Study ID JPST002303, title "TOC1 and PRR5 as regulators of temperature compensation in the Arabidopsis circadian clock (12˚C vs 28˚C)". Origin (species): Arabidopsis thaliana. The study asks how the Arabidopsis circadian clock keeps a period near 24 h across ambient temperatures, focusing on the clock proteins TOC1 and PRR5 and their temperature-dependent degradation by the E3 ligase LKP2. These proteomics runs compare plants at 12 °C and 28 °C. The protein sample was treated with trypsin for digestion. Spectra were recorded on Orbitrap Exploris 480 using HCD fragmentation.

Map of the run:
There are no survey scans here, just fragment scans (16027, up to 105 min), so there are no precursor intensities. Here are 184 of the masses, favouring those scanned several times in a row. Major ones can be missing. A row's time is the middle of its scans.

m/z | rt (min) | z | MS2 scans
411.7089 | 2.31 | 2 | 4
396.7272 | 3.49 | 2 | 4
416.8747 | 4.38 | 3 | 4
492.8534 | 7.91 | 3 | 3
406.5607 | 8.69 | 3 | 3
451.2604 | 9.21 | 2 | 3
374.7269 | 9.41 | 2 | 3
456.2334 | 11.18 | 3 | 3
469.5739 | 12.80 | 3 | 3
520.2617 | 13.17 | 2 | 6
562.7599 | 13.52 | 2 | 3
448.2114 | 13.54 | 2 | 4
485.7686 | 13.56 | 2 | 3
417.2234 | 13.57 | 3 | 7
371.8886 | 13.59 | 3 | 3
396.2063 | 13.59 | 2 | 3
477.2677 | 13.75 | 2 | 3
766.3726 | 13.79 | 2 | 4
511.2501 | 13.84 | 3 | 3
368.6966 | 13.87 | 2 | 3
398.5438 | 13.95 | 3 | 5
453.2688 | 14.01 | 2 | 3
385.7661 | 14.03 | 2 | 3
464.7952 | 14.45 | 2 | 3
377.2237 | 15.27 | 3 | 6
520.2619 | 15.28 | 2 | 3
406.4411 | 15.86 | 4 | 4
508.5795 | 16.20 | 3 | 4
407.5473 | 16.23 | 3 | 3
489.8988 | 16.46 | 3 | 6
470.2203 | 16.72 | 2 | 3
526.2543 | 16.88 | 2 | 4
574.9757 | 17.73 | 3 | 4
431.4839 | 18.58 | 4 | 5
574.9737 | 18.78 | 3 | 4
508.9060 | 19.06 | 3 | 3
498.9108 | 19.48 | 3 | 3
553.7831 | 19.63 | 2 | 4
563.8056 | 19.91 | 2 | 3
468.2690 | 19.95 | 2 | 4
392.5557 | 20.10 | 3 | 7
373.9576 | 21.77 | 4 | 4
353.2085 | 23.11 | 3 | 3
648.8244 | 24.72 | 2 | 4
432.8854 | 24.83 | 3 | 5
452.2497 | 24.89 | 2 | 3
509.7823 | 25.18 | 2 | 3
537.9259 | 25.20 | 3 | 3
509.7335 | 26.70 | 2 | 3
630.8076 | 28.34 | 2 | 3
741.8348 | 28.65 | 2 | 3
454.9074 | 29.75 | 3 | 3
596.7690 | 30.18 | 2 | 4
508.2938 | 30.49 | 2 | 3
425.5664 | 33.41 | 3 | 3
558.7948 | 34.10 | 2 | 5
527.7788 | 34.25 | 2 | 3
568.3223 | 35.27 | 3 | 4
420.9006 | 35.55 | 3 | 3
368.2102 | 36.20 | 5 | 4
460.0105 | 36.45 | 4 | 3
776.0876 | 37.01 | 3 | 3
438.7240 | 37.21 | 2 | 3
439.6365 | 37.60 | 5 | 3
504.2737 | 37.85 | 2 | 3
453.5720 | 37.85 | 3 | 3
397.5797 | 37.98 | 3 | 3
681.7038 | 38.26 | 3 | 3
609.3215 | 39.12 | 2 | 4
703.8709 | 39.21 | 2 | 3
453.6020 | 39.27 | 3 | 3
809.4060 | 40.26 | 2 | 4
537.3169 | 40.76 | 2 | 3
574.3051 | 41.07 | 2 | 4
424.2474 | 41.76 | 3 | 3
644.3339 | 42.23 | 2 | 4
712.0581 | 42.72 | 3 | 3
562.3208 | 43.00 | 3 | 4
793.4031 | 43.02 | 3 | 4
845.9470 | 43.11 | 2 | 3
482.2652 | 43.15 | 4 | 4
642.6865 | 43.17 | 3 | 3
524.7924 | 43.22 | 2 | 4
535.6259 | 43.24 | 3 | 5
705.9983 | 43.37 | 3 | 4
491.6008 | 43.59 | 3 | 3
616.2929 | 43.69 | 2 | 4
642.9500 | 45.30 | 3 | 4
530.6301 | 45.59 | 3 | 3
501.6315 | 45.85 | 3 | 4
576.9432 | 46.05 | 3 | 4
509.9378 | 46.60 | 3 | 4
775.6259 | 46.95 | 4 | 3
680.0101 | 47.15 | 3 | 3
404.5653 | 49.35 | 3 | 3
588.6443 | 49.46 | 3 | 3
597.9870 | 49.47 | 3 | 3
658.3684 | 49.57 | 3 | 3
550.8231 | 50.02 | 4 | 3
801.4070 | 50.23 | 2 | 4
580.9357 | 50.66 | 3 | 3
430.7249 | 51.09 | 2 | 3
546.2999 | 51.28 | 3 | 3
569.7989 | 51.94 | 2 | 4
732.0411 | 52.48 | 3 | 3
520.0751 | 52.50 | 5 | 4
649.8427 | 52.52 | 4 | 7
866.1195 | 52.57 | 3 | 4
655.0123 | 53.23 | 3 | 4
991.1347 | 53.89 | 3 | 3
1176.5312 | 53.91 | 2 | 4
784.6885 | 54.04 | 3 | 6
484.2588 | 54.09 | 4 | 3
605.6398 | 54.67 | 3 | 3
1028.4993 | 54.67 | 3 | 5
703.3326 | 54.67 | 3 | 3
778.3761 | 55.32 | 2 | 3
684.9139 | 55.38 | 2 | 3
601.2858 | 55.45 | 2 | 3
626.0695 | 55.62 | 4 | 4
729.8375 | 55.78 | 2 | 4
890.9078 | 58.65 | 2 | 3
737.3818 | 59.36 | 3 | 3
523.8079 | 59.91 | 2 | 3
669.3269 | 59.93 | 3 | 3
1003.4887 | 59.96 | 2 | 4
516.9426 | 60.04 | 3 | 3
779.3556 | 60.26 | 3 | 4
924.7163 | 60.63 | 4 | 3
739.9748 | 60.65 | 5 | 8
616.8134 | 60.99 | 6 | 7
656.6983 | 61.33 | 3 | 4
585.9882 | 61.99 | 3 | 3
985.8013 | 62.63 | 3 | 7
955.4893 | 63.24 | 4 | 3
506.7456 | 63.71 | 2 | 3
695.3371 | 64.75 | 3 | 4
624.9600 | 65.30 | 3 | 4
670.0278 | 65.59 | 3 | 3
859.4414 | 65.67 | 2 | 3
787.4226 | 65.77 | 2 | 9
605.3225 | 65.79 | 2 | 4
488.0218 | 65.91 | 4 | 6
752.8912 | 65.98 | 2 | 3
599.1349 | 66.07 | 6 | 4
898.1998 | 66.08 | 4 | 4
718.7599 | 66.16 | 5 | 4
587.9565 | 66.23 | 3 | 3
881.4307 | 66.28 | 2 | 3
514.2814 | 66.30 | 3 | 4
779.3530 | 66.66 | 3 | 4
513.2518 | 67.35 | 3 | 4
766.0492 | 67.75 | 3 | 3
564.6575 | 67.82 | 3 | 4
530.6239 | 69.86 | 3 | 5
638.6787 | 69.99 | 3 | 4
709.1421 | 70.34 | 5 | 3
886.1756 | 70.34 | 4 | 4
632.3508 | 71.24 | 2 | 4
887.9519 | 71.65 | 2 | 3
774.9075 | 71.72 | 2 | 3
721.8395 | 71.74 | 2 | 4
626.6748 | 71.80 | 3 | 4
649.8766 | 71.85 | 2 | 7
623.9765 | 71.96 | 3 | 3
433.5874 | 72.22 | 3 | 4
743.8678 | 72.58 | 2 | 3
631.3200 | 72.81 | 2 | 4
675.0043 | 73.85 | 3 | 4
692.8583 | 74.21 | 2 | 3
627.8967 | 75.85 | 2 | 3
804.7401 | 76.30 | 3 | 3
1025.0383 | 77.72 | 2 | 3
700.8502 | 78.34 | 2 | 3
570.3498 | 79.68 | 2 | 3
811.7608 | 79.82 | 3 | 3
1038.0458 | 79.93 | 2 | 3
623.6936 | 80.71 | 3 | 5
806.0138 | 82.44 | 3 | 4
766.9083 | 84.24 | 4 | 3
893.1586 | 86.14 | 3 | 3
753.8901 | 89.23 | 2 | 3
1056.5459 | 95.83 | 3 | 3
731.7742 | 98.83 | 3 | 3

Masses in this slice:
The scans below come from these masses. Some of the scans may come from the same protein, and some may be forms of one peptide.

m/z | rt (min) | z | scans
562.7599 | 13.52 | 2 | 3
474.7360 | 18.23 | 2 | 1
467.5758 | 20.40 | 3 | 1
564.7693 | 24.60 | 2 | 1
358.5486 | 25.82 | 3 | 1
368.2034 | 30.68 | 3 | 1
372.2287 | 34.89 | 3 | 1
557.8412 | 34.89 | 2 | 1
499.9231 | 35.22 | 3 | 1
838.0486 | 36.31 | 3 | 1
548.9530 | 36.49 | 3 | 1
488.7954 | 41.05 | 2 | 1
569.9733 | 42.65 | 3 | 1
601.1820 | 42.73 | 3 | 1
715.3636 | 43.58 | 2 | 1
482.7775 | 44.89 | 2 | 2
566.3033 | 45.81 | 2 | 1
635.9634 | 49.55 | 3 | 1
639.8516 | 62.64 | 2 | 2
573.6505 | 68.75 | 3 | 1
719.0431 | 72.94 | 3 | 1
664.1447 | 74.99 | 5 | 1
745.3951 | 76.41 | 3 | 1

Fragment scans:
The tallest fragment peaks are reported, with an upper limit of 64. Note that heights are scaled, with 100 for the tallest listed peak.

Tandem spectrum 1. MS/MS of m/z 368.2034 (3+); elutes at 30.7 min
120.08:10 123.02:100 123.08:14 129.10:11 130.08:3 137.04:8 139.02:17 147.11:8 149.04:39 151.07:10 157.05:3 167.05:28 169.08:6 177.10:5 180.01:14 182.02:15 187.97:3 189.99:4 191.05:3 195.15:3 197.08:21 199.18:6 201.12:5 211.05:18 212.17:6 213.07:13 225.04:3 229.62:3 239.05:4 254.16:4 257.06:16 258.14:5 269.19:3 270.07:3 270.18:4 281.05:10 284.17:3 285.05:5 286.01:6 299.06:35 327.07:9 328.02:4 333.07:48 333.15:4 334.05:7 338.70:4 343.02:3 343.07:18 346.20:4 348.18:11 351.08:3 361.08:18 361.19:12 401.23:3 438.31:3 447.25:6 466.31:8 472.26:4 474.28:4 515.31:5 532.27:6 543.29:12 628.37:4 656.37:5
Rank 1: GFRLPGEAQK (0.65)
Protein: Brefeldin A-inhibited guanine nucleotide-exchange protein 5 (BIG5, F4IXW2) (or a close relative), if the peptide is right
Fragment matches:
* 147.11 = y_1
* 346.20 = y_3
* 532.27 = y_5
* 361.19 = b_3
* 474.28 = b_4
* 129.10 = y_1-H2O
* 130.08 = y_1-NH3
* 258.14 = y_2-NH3
* 177.10 = a_2
* 120.08 = immonium F

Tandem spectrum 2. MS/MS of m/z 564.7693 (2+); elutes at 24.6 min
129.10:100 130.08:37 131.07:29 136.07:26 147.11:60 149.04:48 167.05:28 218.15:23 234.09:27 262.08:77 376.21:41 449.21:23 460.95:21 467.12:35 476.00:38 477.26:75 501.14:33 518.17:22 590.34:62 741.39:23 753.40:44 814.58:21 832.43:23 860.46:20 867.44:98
Rank 1: TC(+57.02)NYLTSAAK (0.99)
Protein: 26S proteasome non-ATPase regulatory subunit 2 homolog B (RPN1B, Q6XJG8)
Fragment matches:
* 147.11 = y_1
* 218.15 = y_2
* 376.21 = y_4
* 477.26 = y_5
* 590.34 = y_6
* 753.40 = y_7
* 867.44 = y_8
* 262.08 = b_2
* 129.10 = y_1-H2O
* 130.08 = y_1-NH3
* 234.09 = a_2
* 136.07 = immonium Y

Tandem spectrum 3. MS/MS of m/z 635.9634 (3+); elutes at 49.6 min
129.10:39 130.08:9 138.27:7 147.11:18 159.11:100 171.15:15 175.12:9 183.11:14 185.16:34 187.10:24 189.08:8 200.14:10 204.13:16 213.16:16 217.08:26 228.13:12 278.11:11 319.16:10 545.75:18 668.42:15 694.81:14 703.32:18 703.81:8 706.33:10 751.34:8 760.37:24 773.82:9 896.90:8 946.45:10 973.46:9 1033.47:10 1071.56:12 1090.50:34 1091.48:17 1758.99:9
Rank 1: LNGSESDIGSWGHEYVR (0.99)
Protein: 26S proteasome non-ATPase regulatory subunit 2 homolog B (RPN1B, Q6XJG8)
Fragment matches:
* 175.12 = y_1
* 760.37 = y_6
* 946.45 = y_7
* 1033.47 = y_8
* 1090.50 = y_9
* 545.75 = y_9^2
* 703.32 = y_12^2
* 896.90 = y_16^2
* 228.13 = b_2
* 694.81 = y_12-NH3^2
* 200.14 = a_2

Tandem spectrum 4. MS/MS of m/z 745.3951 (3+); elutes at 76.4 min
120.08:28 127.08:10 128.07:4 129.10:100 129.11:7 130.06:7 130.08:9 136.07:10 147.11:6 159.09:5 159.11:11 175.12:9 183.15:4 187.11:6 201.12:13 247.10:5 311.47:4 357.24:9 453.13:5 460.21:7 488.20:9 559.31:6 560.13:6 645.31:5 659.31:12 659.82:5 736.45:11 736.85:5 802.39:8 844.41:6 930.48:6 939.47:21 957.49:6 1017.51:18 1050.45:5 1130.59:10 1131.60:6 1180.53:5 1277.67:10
Rank 1: DLKPENFLFLSKDENSPLK (0.90)
Protein: Calcium-dependent protein kinase 3 (CPK3, Q42479)
Fragment matches:
* 147.11 = y_1
* 357.24 = y_3
* 802.39 = y_7
* 930.48 = y_8
* 1017.51 = y_9
* 1130.59 = y_10
* 1277.67 = y_11
* 844.41 = b_7
* 957.49 = b_8
* 939.47 = b_16^2
* 129.10 = y_1-H2O
* 130.08 = y_1-NH3
* 201.12 = a_2
* 120.08 = immonium F

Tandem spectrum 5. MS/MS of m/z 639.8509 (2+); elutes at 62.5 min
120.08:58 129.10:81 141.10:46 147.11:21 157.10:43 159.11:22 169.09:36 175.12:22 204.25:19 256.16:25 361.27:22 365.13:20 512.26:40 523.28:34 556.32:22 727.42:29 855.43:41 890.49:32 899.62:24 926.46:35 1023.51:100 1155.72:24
Rank 1: GVVPANAFAFSAK (0.90)
Protein: Protein ROOT HAIR DEFECTIVE 3 (RHD3, P93042)
Fragment matches:
* 147.11 = y_1
* 523.28 = y_5
* 855.43 = y_8
* 926.46 = y_9
* 1023.51 = y_10
* 512.26 = y_10^2
* 157.10 = b_2
* 256.16 = b_3
* 129.10 = a_2
* 141.10 = internal-PA-CO
* 169.09 = internal-PA
* 120.08 = immonium F

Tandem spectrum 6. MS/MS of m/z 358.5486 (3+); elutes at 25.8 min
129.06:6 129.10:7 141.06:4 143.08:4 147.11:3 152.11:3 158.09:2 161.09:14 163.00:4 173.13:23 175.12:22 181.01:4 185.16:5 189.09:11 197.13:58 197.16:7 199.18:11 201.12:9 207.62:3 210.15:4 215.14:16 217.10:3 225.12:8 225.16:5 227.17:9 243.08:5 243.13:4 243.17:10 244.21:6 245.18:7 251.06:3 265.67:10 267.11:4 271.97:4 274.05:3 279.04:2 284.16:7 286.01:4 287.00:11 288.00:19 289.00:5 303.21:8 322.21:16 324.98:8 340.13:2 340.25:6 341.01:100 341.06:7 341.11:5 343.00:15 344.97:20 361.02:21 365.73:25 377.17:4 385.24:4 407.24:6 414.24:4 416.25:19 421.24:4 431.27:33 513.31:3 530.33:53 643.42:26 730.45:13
Rank 1: ELTSLVQKR (0.99)
Protein: Small ribosomal subunit protein uS3z (RPS3A, Q9SIP7) (or a close relative)
Fragment matches:
* 175.12 = y_1
* 303.21 = y_2
* 431.27 = y_3
* 530.33 = y_4
* 265.67 = y_4^2
* 643.42 = y_5
* 322.21 = y_5^2
* 730.45 = y_6
* 365.73 = y_6^2
* 416.25 = y_7^2
* 158.09 = y_1-NH3
* 414.24 = y_3-NH3
* 207.62 = y_3-NH3^2
* 513.31 = y_4-NH3
* 407.24 = y_7-H2O^2
* 225.12 = b_2-H2O
* 215.14 = a_2

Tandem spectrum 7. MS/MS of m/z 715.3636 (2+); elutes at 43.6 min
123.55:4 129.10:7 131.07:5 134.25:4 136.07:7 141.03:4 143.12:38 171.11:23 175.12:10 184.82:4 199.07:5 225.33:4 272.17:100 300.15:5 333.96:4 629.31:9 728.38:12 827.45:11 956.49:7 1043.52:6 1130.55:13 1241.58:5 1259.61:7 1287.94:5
Rank 1: AVESSEVVEIDPR (0.99)
Protein: 26S proteasome non-ATPase regulatory subunit 1 homolog B (RPN2B, Q9MAT0)
Fragment matches:
* 175.12 = y_1
* 272.17 = y_2
* 629.31 = y_5
* 728.38 = y_6
* 827.45 = y_7
* 956.49 = y_8
* 1130.55 = y_10
* 171.11 = b_2
* 300.15 = b_3
* 1043.52 = b_10
* 1241.58 = y_11-H2O
* 143.12 = a_2

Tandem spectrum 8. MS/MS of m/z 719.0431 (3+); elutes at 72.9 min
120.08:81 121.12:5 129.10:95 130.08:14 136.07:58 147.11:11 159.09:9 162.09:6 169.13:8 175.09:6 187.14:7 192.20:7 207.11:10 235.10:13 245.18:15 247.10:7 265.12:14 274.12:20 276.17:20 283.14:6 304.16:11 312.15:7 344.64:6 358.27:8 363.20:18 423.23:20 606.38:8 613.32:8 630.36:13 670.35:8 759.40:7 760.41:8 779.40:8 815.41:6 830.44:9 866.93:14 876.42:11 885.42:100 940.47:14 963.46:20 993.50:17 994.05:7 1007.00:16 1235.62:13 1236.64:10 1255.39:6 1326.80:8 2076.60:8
Rank 1: FKFPVDSVELYAEKVNNR (0.90)
Protein: Small ribosomal subunit protein uS3z (RPS3A, Q9SIP7) (or a close relative)
Fragment matches:
* 630.36 = y_5
* 759.40 = y_6
* 830.44 = y_7
* 993.50 = y_8
* 1235.62 = y_10
* 866.93 = y_15^2
* 940.47 = y_16^2
* 276.17 = b_2
* 423.23 = b_3
* 312.15 = internal-PVD
* 120.08 = immonium F
* 136.07 = immonium Y

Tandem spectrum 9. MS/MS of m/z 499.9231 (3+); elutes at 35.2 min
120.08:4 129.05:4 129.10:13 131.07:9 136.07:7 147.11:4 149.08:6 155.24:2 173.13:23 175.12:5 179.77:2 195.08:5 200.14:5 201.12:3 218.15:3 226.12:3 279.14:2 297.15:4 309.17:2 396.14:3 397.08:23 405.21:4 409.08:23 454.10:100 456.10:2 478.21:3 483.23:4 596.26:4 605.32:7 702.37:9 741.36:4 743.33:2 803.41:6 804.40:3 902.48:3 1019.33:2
Rank 1: SLEEHVTPSITER (0.99)
Protein: Protein HUA2-LIKE 3 (HULK3, F4IZM8)
Fragment matches:
* 175.12 = y_1
* 405.21 = y_3
* 605.32 = y_5
* 702.37 = y_6
* 803.41 = y_7
* 902.48 = y_8
* 201.12 = b_2
* 596.26 = b_5
* 173.13 = a_2

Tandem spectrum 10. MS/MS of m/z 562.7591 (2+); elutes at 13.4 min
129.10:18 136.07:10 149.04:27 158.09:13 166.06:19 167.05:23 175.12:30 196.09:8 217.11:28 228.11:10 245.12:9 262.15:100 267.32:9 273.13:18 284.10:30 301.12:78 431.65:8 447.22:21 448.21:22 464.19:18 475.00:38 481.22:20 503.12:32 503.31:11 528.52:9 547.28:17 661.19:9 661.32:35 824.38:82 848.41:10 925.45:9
Rank 1: YHYNVADSR (0.99)
Protein: non-specific serine/threonine protein kinase (PPK2, Q9FK52)
Fragment matches:
* 175.12 = y_1
* 262.15 = y_2
* 448.21 = y_4
* 547.28 = y_5
* 661.32 = y_6
* 824.38 = y_7
* 481.22 = y_8^2
* 301.12 = b_2
* 464.19 = b_3
* 158.09 = y_1-NH3
* 245.12 = y_2-NH3
* 273.13 = a_2
* 136.07 = immonium Y

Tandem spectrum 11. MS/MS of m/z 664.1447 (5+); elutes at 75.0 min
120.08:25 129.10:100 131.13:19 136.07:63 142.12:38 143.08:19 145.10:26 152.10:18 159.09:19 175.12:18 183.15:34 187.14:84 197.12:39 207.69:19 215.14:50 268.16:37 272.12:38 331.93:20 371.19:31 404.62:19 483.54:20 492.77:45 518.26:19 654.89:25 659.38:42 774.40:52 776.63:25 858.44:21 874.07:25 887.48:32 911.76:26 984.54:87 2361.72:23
Rank 1: LTAAEVLNHPWIREDGEASDKPLDNAVLSR (0.60)
Protein: Calcium-dependent protein kinase 3 (CPK3, Q42479), if the peptide is right
Fragment matches:
* 175.12 = y_1
* 659.38 = y_6
* 774.40 = y_7
* 887.48 = y_8
* 984.54 = y_9
* 492.77 = y_9^2
* 215.14 = b_2
* 197.12 = b_2-H2O
* 268.16 = b_3-H2O
* 187.14 = a_2
* 143.08 = internal-AA
* 272.12 = internal-AAE
* 371.19 = internal-AAEV
* 159.09 = immonium W

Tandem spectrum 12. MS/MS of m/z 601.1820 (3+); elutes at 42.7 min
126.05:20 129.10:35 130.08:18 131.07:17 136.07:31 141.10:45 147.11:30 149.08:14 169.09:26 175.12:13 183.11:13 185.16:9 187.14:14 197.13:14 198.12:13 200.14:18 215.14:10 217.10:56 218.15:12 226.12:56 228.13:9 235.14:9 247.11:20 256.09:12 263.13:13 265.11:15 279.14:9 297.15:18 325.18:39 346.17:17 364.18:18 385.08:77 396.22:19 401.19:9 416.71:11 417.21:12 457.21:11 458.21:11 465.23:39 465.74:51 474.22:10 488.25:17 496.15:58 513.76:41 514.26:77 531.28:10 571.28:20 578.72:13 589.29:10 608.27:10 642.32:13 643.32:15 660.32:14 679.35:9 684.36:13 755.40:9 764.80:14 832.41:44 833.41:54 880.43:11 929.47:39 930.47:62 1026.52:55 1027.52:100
Rank 1: unassigned

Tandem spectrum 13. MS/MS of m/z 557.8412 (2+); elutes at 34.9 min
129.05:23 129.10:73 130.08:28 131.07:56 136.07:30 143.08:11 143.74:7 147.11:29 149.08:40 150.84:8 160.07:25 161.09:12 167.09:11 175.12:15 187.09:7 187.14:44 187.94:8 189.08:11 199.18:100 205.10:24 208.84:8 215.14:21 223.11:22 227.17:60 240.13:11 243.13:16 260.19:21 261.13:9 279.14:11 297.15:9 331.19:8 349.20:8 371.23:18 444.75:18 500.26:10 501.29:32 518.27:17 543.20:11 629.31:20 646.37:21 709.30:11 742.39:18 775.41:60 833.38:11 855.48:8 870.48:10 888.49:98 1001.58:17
Rank 1: LLIEKEELK (0.99)
Protein: Beta carbonic anhydrase 1, chloroplastic (BCA1, P27140)
Fragment matches:
* 147.11 = y_1
* 260.19 = y_2
* 518.27 = y_4
* 646.37 = y_5
* 775.41 = y_6
* 888.49 = y_7
* 444.75 = y_7^2
* 1001.58 = y_8
* 501.29 = y_8^2
* 227.17 = b_2
* 855.48 = b_7
* 129.10 = y_1-H2O
* 130.08 = y_1-NH3
* 371.23 = y_3-H2O
* 500.26 = y_4-H2O
* 870.48 = y_7-H2O
* 199.18 = a_2
* 215.14 = internal-IE-CO
* 243.13 = internal-IE

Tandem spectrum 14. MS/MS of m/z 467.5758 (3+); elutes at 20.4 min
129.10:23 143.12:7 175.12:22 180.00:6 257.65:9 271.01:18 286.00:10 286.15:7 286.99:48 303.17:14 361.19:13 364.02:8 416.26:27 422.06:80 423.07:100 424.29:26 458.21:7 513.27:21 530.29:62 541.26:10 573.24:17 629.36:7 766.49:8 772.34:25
Rank 1: AQKDVDDVNLQR (0.90)
Protein: Brefeldin A-inhibited guanine nucleotide-exchange protein 5 (BIG5, F4IXW2)
Fragment matches:
* 175.12 = y_1
* 303.17 = y_2
* 416.26 = y_3
* 530.29 = y_4
* 629.36 = y_5
* 772.34 = b_7
* 286.15 = y_2-NH3
* 513.27 = y_4-NH3

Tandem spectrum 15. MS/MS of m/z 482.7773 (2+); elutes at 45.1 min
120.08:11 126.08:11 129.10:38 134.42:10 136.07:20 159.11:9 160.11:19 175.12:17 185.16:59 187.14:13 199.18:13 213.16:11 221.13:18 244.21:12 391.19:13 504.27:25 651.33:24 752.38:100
Rank 1: VITFISER (0.99)
Protein: Glutathione S-transferase U24 (GSTU24, Q9SHH6)
Fragment matches:
* 175.12 = y_1
* 391.19 = y_3
* 504.27 = y_4
* 651.33 = y_5
* 752.38 = y_6
* 213.16 = b_2
* 185.16 = a_2
* 120.08 = immonium F

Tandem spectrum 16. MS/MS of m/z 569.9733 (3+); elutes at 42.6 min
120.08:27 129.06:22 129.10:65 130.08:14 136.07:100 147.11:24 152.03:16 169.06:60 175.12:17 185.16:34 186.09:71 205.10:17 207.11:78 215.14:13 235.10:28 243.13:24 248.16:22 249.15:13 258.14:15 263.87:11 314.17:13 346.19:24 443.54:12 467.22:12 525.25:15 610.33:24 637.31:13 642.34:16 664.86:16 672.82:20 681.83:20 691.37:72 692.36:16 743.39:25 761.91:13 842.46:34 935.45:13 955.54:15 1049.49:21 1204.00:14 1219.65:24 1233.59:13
Rank 1: GQFGVTYLVTHKETK (0.99)
Protein: Calcium-dependent protein kinase 3 (CPK3, Q42479)
Fragment matches:
* 147.11 = y_1
* 248.16 = y_2
* 642.34 = y_5
* 743.39 = y_6
* 842.46 = y_7
* 955.54 = y_8
* 1219.65 = y_10
* 610.33 = y_10^2
* 761.91 = y_13^2
* 186.09 = b_2
* 129.10 = y_1-H2O
* 130.08 = y_1-NH3
* 169.06 = b_2-NH3
* 205.10 = internal-FG
* 258.14 = internal-KE
* 120.08 = immonium F
* 136.07 = immonium Y

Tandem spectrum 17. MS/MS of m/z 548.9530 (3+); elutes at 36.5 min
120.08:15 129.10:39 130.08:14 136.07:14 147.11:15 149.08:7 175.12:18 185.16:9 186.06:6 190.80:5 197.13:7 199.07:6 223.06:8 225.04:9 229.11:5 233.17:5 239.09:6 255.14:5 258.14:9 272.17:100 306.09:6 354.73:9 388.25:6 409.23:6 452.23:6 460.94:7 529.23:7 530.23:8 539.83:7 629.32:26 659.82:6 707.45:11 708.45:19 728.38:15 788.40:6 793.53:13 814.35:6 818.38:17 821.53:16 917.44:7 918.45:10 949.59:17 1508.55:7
Relative to scan 7, the neutral mass is about 215.12 Da heavier. Shared peaks include that scan's y_1, y_2, y_5 and y_6.
Rank 1: SKAVESSEVVEIDPR (0.90)
Protein: 26S proteasome non-ATPase regulatory subunit 1 homolog B (RPN2B, Q9MAT0)
Fragment matches:
* 175.12 = y_1
* 272.17 = y_2
* 629.32 = y_5
* 728.38 = y_6
* 258.14 = b_5^2
* 818.38 = b_8
* 917.44 = b_9
* 255.14 = y_2-NH3

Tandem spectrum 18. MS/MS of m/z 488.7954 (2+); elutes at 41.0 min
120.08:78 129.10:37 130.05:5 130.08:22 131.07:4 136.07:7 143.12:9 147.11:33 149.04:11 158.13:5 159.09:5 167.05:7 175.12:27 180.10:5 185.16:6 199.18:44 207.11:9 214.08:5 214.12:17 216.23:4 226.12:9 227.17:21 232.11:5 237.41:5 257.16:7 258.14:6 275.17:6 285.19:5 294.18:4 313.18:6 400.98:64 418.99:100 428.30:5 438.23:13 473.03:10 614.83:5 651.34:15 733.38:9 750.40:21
Rank 1: LLVNVYQK (0.90)
Protein: 26S proteasome non-ATPase regulatory subunit 1 homolog B (RPN2B, Q9MAT0)
Fragment matches:
* 147.11 = y_1
* 275.17 = y_2
* 438.23 = y_3
* 651.34 = y_5
* 750.40 = y_6
* 227.17 = b_2
* 129.10 = y_1-H2O
* 130.08 = y_1-NH3
* 257.16 = y_2-H2O
* 258.14 = y_2-NH3
* 733.38 = y_6-NH3
* 199.18 = a_2
* 313.18 = internal-VNV
* 136.07 = immonium Y

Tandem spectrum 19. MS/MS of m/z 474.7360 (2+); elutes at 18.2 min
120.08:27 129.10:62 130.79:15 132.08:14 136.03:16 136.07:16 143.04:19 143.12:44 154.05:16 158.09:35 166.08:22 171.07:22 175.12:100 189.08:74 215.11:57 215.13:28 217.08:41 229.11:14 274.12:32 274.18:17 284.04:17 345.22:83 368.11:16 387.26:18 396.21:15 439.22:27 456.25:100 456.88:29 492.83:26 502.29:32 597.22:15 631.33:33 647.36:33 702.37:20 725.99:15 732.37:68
Rank 1: SETEDIVR (0.99)
Protein: Brefeldin A-inhibited guanine nucleotide-exchange protein 5 (BIG5, F4IXW2)
Fragment matches:
* 175.12 = y_1
* 274.18 = y_2
* 387.26 = y_3
* 502.29 = y_4
* 631.33 = y_5
* 732.37 = y_6
* 217.08 = b_2
* 158.09 = y_1-NH3
* 189.08 = a_2

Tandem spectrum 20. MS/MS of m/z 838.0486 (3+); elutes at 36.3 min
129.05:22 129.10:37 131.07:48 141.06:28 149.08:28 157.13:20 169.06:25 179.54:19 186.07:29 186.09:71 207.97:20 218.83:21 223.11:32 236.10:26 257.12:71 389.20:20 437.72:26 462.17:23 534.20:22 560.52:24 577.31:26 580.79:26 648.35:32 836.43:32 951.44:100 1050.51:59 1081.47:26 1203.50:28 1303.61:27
Rank 1: ANAASDEKEAESMQVDSTATTVEK (0.90)
Protein: 26S proteasome non-ATPase regulatory subunit 1 homolog B (RPN2B, Q9MAT0)
Fragment matches:
* 577.31 = y_5
* 648.35 = y_6
* 836.43 = y_8
* 951.44 = y_9
* 1050.51 = y_10
* 186.09 = b_2
* 257.12 = b_3
* 1203.50 = b_12
* 129.10 = y_1-H2O
* 580.79 = y_11-H2O^2
* 169.06 = b_2-NH3

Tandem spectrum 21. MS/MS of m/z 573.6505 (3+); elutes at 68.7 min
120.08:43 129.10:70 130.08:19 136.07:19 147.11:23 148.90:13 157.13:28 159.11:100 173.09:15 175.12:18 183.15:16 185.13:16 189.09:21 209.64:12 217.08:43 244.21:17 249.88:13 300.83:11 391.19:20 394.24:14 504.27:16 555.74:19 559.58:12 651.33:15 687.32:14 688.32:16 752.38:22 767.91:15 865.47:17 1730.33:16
Against scan 15, this peptide measures about 754.39 Da heavier. Recurring here: that scan's y_1, y_3, y_4, y_5 and y_6.
Rank 1: ALPESEKVITFISER (0.90)
Protein: Glutathione S-transferase U24 (GSTU24, Q9SHH6)
Fragment matches:
* 175.12 = y_1
* 391.19 = y_3
* 504.27 = y_4
* 651.33 = y_5
* 752.38 = y_6
* 865.47 = y_7
* 767.91 = y_13^2
* 185.13 = b_2
* 157.13 = a_2
* 120.08 = immonium F

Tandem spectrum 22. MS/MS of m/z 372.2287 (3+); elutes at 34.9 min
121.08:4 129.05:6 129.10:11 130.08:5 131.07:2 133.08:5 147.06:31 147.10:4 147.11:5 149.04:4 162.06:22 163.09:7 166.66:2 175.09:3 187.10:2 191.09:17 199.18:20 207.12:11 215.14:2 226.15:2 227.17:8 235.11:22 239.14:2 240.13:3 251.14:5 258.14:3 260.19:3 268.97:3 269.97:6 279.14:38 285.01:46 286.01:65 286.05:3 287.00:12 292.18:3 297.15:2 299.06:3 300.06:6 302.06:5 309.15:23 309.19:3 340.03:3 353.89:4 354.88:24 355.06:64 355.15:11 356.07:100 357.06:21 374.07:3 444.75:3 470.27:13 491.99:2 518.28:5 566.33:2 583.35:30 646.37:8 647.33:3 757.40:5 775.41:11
Same neutral mass as scan 13, in a different charge state and at about the same time. Shared peaks include scan 13's b_2, y_1, y_2, y_4, y_5, y_6 and y_7^2.
Rank 1: LLIEKEELK (0.90)
Protein: Beta carbonic anhydrase 1, chloroplastic (BCA1, P27140)
Fragment matches:
* 147.11 = y_1
* 260.19 = y_2
* 518.28 = y_4
* 646.37 = y_5
* 775.41 = y_6
* 444.75 = y_7^2
* 227.17 = b_2
* 129.10 = y_1-H2O
* 130.08 = y_1-NH3
* 757.40 = y_6-H2O
* 199.18 = a_2

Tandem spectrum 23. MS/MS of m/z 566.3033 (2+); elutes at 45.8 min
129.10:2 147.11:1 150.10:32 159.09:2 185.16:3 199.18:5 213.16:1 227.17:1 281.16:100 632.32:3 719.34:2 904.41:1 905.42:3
Rank 1: LIWSPETASK (0.90)
Protein: Ankyrin repeat/KH domain protein (DUF1442) (AXX17_At1g56140, A0A178WHI2)
Fragment matches:
* 147.11 = y_1
* 632.32 = y_6
* 719.34 = y_7
* 905.42 = y_8
* 227.17 = b_2
* 129.10 = y_1-H2O
* 199.18 = a_2
* 159.09 = immonium W

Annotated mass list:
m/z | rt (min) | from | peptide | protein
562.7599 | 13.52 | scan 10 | YHYNVADSR | PPK2
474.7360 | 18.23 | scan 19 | SETEDIVR | BIG5
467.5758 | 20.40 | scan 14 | AQKDVDDVNLQR | BIG5
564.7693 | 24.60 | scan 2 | TC(+57.02)NYLTSAAK | RPN1B
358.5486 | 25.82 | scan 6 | ELTSLVQKR | RPS3A (or a close relative)
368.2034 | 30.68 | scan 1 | GFRLPGEAQK (uncertain) | BIG5 (or a close relative), if the peptide is right
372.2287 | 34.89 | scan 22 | LLIEKEELK | BCA1
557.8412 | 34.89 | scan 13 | LLIEKEELK | BCA1
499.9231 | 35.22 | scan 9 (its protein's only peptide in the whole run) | SLEEHVTPSITER | HULK3 (rests on one peptide)
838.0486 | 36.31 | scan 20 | ANAASDEKEAESMQVDSTATTVEK | RPN2B
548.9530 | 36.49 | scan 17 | SKAVESSEVVEIDPR | RPN2B
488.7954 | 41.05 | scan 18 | LLVNVYQK | RPN2B
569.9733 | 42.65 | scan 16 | GQFGVTYLVTHKETK | CPK3
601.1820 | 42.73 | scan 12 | unlabelled | -
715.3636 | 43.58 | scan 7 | AVESSEVVEIDPR | RPN2B
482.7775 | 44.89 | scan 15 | VITFISER | GSTU24
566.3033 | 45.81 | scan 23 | LIWSPETASK | Ankyrin repeat/KH domain protein (DUF1442) (A0A178WHI2)
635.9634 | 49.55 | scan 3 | LNGSESDIGSWGHEYVR | RPN1B
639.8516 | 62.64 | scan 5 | GVVPANAFAFSAK | RHD3
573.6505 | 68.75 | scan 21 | ALPESEKVITFISER | GSTU24
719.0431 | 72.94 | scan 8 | FKFPVDSVELYAEKVNNR | RPS3A (or a close relative)
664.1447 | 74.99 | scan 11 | LTAAEVLNHPWIREDGEASDKPLDNAVLSR (uncertain) | CPK3, if the peptide is right
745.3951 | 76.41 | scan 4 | DLKPENFLFLSKDENSPLK | CPK3

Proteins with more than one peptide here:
- Scans 2 and 3: 2 peptides of 26S proteasome non-ATPase regulatory subunit 2 homolog B (RPN1B, Q6XJG8). These scans cover residues 140-156 and 224-233 of its 891 residues.
- Scans 4 and 16: 2 peptides of Calcium-dependent protein kinase 3 (CPK3, Q42479). These scans cover residues 87-101 and 202-220 of its 529 residues. Scan 11 may belong here too.
- Scans 6 and 8: 2 peptides of Small ribosomal subunit protein uS3z (RPS3A, Q9SIP7). These scans cover residues 68-94 of its 250 residues. Each could also come from a close relative.
- Scans 7, 17, 18 and 20: 4 peptides of 26S proteasome non-ATPase regulatory subunit 1 homolog B (RPN2B, Q9MAT0). These scans cover residues 119-133, 204-211 and 873-896 of its 1001 residues.
- Scans 14 and 19: 2 peptides of Brefeldin A-inhibited guanine nucleotide-exchange protein 5 (BIG5, F4IXW2). These scans cover residues 804-811 and 1470-1481 of its 1739 residues. Scan 1 may belong here too.
- Scans 15 and 21: 2 peptides of Glutathione S-transferase U24 (GSTU24, Q9SHH6). These scans cover residues 197-211 of its 218 residues.